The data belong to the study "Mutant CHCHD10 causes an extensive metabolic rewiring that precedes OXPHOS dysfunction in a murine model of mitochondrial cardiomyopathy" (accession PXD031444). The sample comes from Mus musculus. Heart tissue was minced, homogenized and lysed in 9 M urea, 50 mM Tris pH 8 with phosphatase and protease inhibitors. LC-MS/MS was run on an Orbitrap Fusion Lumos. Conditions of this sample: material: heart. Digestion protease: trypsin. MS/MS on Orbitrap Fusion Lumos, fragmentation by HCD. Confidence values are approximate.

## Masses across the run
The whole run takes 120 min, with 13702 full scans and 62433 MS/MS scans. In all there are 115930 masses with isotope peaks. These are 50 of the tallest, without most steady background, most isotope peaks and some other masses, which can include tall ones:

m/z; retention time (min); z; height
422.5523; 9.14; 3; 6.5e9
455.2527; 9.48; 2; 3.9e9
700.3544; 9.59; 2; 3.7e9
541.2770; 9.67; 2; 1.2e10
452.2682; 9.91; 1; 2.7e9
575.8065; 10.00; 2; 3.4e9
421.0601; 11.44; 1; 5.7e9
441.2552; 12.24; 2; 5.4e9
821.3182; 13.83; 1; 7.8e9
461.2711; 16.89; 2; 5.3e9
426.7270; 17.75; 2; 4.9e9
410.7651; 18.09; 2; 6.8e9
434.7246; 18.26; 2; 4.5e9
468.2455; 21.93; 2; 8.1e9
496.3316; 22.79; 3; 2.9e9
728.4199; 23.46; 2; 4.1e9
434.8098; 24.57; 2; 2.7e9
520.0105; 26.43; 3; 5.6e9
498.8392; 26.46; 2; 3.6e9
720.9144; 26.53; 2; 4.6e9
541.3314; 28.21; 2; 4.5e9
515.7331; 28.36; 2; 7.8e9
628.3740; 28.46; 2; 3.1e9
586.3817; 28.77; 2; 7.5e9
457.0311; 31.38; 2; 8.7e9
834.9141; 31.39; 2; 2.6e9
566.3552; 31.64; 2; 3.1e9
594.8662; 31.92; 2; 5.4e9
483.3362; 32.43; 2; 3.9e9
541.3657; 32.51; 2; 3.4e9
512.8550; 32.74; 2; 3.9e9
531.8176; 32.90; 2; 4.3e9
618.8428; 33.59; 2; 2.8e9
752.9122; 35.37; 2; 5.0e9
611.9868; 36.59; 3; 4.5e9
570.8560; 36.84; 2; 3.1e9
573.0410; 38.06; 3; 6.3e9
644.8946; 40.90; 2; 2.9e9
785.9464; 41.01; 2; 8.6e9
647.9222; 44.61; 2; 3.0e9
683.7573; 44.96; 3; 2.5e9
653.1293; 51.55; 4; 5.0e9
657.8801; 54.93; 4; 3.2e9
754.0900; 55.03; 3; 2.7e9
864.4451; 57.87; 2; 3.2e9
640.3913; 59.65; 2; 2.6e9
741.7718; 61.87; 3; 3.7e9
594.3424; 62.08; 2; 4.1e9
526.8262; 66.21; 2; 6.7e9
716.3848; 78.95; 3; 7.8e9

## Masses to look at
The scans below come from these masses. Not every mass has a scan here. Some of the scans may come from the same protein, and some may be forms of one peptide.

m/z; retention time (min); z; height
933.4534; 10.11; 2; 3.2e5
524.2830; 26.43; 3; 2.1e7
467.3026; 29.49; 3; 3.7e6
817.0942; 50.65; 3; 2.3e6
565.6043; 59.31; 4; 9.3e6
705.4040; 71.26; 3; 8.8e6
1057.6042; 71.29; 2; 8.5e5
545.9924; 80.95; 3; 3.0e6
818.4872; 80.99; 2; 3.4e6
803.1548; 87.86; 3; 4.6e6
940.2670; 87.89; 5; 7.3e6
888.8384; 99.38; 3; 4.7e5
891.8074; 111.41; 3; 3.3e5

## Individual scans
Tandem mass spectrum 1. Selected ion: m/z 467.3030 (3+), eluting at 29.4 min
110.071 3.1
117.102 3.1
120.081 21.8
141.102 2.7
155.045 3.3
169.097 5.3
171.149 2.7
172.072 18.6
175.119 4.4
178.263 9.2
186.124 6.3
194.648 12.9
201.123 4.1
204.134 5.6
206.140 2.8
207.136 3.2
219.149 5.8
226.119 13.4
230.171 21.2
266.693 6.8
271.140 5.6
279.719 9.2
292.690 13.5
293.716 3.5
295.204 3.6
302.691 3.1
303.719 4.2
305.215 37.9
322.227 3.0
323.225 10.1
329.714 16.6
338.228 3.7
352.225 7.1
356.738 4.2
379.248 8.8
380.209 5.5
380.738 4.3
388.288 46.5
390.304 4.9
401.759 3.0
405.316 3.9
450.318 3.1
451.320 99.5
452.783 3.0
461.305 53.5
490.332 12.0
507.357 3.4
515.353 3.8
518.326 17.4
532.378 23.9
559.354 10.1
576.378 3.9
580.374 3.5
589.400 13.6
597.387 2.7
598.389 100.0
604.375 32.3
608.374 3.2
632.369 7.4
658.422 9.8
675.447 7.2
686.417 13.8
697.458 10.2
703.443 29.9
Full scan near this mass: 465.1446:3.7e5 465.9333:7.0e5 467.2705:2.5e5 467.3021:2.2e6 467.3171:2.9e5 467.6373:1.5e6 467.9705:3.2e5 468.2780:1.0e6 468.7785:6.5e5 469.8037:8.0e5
First choice: VK[+304.2071]GNVFK[+304.2071] [0.90]
Source protein: Large ribosomal subunit protein eL19 (Rpl19, P84099)
Ions assigned: 120.08 = imm(F), 172.07 = internal GN, 266.69 = b2(2+), 271.14 = internal GNV, 295.20 = b3(2+), 305.22 = tag ion, 352.23 = b4(2+), 401.76 = b5(2+), 451.32 = y1, 490.33 = internal K[+304.2071]G, 515.35 = b2-17, 532.38 = b2, 589.40 = b3, 598.39 = y2, 604.38 = internal K[+304.2071]GN, 675.45 = a4, 686.42 = b4-17, 697.46 = y3, 703.44 = b4

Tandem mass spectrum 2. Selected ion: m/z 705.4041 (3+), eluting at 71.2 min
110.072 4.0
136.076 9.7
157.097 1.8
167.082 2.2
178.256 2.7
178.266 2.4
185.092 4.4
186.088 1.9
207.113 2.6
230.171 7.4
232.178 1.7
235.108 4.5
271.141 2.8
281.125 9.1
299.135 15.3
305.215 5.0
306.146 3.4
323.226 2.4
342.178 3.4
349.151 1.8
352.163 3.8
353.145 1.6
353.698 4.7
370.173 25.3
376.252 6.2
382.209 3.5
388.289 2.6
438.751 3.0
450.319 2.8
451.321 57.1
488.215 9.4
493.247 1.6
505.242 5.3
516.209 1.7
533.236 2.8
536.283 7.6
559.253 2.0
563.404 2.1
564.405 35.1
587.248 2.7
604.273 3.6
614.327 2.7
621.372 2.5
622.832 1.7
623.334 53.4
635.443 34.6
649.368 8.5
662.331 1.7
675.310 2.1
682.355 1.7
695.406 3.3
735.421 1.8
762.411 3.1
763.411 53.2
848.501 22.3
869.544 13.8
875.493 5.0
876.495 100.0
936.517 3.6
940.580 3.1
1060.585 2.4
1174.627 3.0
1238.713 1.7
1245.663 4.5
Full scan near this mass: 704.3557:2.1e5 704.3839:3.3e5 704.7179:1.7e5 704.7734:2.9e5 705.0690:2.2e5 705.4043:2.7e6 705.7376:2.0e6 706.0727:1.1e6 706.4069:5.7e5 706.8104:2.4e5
First choice: [+304.2071]-AC[+57.0215]LGGLPSNAYAAIK[+304.2071] [0.99]
Source protein: Cathepsin F (Ctsf, Q9R013)
Ions assigned: 136.08 = imm(Y), 157.10 = internal PS-28, 167.08 = internal PS-18, 185.09 = internal PS, 186.09 = internal NA, 207.11 = internal AY-28, 235.11 = internal AY, 281.13 = internal PSN-18, 299.14 = internal PSN, 305.22 = tag ion, 306.15 = internal AYA, 349.15 = internal NAY, 370.17 = internal PSNA, 376.25 = b1, 451.32 = y1, 533.24 = internal PSNAY, 536.28 = b2, 564.41 = y2, 604.27 = internal PSNAYA, 621.37 = a3, 635.44 = y3, 649.37 = b3, 735.42 = a5, 763.41 = b5, 848.50 = a6, 869.54 = y5, 876.50 = b6, 940.58 = y6, 1060.59 = b8, 1174.63 = b9, 1238.71 = y9, 1245.66 = b10

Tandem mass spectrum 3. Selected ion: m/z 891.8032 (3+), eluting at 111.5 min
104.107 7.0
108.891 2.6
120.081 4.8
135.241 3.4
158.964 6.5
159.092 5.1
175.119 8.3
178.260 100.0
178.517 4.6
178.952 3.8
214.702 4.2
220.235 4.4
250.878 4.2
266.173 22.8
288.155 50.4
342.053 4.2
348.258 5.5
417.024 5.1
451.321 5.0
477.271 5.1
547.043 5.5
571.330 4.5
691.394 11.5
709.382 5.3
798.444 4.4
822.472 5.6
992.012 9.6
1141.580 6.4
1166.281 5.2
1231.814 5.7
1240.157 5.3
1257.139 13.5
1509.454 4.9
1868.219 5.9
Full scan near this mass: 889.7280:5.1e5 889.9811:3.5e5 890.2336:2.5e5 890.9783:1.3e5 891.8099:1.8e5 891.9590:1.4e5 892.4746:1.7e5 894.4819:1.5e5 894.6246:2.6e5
First choice: no peptide assigned

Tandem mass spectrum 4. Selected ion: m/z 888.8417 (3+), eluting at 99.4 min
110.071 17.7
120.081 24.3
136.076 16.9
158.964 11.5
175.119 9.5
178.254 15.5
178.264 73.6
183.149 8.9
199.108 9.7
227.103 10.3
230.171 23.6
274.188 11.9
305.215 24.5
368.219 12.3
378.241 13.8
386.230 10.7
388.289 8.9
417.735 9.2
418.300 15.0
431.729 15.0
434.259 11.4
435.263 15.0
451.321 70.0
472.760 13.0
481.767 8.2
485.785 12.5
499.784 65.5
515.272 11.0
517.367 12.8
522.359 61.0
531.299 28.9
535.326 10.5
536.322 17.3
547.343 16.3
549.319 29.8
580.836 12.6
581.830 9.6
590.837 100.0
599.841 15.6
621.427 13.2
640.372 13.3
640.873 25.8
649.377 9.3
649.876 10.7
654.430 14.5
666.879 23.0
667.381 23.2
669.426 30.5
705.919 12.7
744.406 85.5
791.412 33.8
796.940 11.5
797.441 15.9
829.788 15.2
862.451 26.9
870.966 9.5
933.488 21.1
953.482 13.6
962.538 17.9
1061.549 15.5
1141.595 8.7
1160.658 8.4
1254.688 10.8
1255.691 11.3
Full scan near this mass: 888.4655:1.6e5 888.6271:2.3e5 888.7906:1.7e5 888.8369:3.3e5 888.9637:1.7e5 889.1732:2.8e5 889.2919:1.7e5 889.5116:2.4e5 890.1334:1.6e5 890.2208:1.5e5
First choice: [+304.2071]-LVHTNEVTVLLGDNWFAK[+304.2071] [0.99]
Source protein: Unconventional prefoldin RPB5 interactor (Uri1, Q3TLD5)
Ions assigned: 110.07 = imm(H), 120.08 = imm(F), 305.22 = tag ion, 378.24 = b4(2+), 418.30 = b1, 435.26 = b5(2+), 451.32 = y1, 499.78 = b6(2+), 517.37 = b2, 522.36 = y2, 549.32 = b7(2+), 590.84 = b8-18(2+), 599.84 = b8(2+), 640.37 = b9-18(2+), 649.38 = b9(2+), 649.88 = b9(2+) isotope, 654.43 = b3, 669.43 = y3, 705.92 = b10(2+), 1141.60 = y7, 1254.69 = y8, 1255.69 = y8 isotope

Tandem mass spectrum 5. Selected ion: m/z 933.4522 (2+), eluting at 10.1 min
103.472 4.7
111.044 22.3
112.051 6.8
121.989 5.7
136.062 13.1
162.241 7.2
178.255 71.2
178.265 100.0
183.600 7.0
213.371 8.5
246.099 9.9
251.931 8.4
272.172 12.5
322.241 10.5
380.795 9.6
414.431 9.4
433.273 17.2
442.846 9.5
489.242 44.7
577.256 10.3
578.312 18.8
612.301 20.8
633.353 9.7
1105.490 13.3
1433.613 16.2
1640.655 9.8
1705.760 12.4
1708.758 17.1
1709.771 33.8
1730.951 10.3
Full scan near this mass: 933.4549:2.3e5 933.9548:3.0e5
First choice: [+304.2071]-QAEQSSAAGQDGEAGR [0.90]
Source protein: RNA-binding protein PNO1 (Pno1, Q9CPS7)
Ions assigned: 433.27 = b1, 489.24 = y5, 633.35 = b3, 1105.49 = y12, 1433.61 = y15

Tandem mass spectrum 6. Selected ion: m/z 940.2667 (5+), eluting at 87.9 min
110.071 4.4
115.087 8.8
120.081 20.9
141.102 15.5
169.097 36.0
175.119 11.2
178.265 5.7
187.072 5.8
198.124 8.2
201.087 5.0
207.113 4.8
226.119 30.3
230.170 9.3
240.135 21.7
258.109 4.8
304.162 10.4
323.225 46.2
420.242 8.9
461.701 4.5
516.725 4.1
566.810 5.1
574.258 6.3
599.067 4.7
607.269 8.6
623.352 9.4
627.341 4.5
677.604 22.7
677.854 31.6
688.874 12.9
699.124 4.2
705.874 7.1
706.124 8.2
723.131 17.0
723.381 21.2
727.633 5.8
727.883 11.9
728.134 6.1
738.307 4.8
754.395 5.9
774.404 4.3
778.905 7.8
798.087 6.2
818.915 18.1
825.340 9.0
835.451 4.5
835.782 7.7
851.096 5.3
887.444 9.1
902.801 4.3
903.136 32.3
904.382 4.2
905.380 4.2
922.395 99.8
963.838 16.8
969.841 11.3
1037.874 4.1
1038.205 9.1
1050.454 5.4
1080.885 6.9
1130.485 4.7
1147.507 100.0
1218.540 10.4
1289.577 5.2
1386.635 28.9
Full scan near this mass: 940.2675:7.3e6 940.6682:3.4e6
First choice: not identified

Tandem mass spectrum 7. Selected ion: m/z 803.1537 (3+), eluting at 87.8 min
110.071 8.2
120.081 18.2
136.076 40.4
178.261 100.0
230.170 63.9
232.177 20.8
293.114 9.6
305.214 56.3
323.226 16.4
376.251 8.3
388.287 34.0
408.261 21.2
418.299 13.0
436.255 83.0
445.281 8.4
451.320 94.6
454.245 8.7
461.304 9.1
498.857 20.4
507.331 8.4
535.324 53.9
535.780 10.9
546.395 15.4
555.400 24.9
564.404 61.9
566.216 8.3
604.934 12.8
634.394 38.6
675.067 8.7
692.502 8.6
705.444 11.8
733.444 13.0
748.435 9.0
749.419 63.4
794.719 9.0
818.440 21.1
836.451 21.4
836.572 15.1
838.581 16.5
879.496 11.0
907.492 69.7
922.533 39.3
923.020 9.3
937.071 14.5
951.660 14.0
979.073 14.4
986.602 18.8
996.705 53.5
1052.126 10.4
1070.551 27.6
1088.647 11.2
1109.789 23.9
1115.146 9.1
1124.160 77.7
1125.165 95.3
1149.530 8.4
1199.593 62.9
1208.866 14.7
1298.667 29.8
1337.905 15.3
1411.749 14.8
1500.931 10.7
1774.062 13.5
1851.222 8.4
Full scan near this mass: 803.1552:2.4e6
First choice: [+304.2071]-MVVDSAYEVIK[+304.2071]LK[+304.2071] [0.99]
Source protein: L-lactate dehydrogenase B chain (Ldhb, P16125)
Ions assigned: 136.08 = imm(Y), 293.11 = internal YE, 305.21 = tag ion, 408.26 = a1, 436.26 = b1, 451.32 = y1, 498.86 = y3(2+), 507.33 = a2, 535.32 = b2, 546.40 = y2-18, 555.40 = y4(2+), 564.40 = y2, 604.93 = y5(2+), 634.39 = b3, 749.42 = b4, 818.44 = b5-18, 836.45 = b5, 879.50 = a6, 907.49 = b6, 922.53 = b11(2+), 937.07 = y11(2+), 979.07 = b12(2+), 986.60 = y12(2+), 996.71 = y3, 1070.55 = b7, 1109.79 = y4, 1199.59 = b8, 1208.87 = y5, 1298.67 = b9, 1337.91 = y6, 1411.75 = b10, 1774.06 = y10

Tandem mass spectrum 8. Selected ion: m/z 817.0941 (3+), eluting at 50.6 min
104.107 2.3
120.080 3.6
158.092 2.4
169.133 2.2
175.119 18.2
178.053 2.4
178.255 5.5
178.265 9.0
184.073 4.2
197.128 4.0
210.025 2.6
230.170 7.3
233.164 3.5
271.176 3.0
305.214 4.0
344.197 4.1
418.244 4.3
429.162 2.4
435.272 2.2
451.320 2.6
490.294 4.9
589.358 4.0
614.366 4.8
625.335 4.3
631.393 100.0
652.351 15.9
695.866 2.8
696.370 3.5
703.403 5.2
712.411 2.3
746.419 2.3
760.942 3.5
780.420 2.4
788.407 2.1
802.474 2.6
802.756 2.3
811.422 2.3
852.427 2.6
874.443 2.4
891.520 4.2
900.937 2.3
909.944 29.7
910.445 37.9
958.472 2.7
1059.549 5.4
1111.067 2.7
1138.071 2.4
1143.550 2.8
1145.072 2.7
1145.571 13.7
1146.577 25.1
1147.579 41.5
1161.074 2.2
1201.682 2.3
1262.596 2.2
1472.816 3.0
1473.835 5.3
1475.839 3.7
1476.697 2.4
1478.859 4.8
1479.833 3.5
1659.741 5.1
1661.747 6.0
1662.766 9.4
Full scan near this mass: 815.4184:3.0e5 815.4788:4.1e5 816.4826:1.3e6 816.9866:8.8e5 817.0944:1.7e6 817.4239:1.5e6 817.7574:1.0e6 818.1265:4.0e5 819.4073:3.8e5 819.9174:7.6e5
First choice: [+304.2071]-GQVNVTREDSPSEDPVFLR [0.99]
Source protein: cGMP-dependent protein kinase 1 (Prkg1, P0C605)
Ions assigned: 120.08 = imm(F), 158.09 = y1-17, 169.13 = internal PV-28, 175.12 = y1, 197.13 = internal PV, 271.18 = y2-17, 305.21 = tag ion, 344.20 = internal PVF, 418.24 = y3-17, 429.16 = internal EDSP, 435.27 = y3, 490.29 = b2, 589.36 = b3, 614.37 = y5-17, 631.39 = y5, 652.35 = b9(2+), 695.87 = b10(2+), 696.37 = b10(2+) isotope, 703.40 = b4, 746.42 = y6, 802.47 = b5, 811.42 = parent-17(3+), 852.43 = b13(2+), 900.94 = b14-18(2+), 909.94 = b14(2+), 910.45 = b14(2+) isotope, 958.47 = b15(2+), 1059.55 = y9, 1138.07 = b18(2+), 1146.58 = y10

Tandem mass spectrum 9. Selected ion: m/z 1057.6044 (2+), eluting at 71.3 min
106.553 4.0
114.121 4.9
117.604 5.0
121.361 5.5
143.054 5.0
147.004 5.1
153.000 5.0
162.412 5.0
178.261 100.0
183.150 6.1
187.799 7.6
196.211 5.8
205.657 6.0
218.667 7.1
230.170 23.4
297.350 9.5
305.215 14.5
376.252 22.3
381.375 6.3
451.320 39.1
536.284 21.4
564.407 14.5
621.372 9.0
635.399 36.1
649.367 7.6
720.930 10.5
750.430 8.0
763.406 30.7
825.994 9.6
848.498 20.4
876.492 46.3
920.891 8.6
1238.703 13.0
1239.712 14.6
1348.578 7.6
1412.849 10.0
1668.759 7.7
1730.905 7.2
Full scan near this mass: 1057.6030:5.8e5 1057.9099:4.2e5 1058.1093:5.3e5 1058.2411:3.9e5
Same neutral mass as scan 2, in a different charge state and at about the same time. The peaks in common include that scan's b1, b2, b3, b5, b6, y1, y2 and y9.
First choice: [+304.2071]-AC[+57.0215]LGGLPSNAYAAIK[+304.2071] [0.99]
Source protein: Cathepsin F (Ctsf, Q9R013)
Ions assigned: 305.22 = tag ion, 376.25 = b1, 451.32 = y1, 536.28 = b2, 564.41 = y2, 621.37 = a3, 649.37 = b3, 763.41 = b5, 848.50 = a6, 876.49 = b6, 1238.70 = y9, 1239.71 = y9 isotope

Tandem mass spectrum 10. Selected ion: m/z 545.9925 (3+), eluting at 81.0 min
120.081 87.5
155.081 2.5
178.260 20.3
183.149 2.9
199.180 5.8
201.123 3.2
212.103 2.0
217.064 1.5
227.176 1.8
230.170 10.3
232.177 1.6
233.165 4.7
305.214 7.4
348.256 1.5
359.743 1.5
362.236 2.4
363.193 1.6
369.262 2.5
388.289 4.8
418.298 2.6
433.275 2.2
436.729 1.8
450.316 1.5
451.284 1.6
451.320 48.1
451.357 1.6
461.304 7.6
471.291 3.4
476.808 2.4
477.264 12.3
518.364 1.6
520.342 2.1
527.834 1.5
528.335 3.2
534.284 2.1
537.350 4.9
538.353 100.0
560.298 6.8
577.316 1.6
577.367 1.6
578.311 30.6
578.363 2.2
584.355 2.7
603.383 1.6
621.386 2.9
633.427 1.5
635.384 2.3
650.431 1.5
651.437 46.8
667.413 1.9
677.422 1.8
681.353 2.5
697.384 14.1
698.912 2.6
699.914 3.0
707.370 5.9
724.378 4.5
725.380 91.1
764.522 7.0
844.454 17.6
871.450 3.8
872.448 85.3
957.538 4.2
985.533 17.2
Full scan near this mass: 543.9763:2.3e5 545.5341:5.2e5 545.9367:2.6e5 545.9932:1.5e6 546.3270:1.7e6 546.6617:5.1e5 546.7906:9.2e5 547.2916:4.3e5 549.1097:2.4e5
First choice: [+304.2071]-GDTFFIISK[+304.2071] [0.99]
Source protein: cGMP-dependent protein kinase 1 (Prkg1, P0C605)
Ions assigned: 120.08 = imm(F), 199.18 = internal II-28, 201.12 = internal IS, 227.18 = internal II, 305.21 = tag ion, 362.24 = b1, 451.32 = y1, 477.26 = b2, 520.34 = y2-18, 538.35 = y2, 560.30 = b3-18, 578.31 = b3, 633.43 = y3-18, 651.44 = y3, 697.38 = a4, 707.37 = b4-18, 725.38 = b4, 764.52 = y4, 844.45 = a5, 872.45 = b5, 957.54 = a6, 985.53 = b6

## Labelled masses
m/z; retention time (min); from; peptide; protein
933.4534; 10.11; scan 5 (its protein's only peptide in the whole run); [+304.2071]-QAEQSSAAGQDGEAGR; Pno1 (rests on one peptide)
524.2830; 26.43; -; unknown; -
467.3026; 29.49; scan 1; VK[+304.2071]GNVFK[+304.2071]; Rpl19
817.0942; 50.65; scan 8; [+304.2071]-GQVNVTREDSPSEDPVFLR; Prkg1
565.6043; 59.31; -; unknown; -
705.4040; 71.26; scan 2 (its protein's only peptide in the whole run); [+304.2071]-AC[+57.0215]LGGLPSNAYAAIK[+304.2071]; Ctsf (rests on one peptide)
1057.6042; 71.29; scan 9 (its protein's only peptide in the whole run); [+304.2071]-AC[+57.0215]LGGLPSNAYAAIK[+304.2071]; Ctsf (rests on one peptide)
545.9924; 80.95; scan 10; [+304.2071]-GDTFFIISK[+304.2071]; Prkg1
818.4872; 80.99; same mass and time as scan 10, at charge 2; [+304.2071]-GDTFFIISK[+304.2071]; Prkg1
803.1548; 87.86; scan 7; [+304.2071]-MVVDSAYEVIK[+304.2071]LK[+304.2071]; Ldhb
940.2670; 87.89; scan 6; unknown; -
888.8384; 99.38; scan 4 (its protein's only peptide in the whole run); [+304.2071]-LVHTNEVTVLLGDNWFAK[+304.2071]; Uri1 (rests on one peptide)
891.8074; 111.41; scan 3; unknown; -

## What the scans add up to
- Scans 8 and 10: 2 peptides of cGMP-dependent protein kinase 1 (Prkg1, P0C605). These scans cover residues 255-282 of its 671 residues.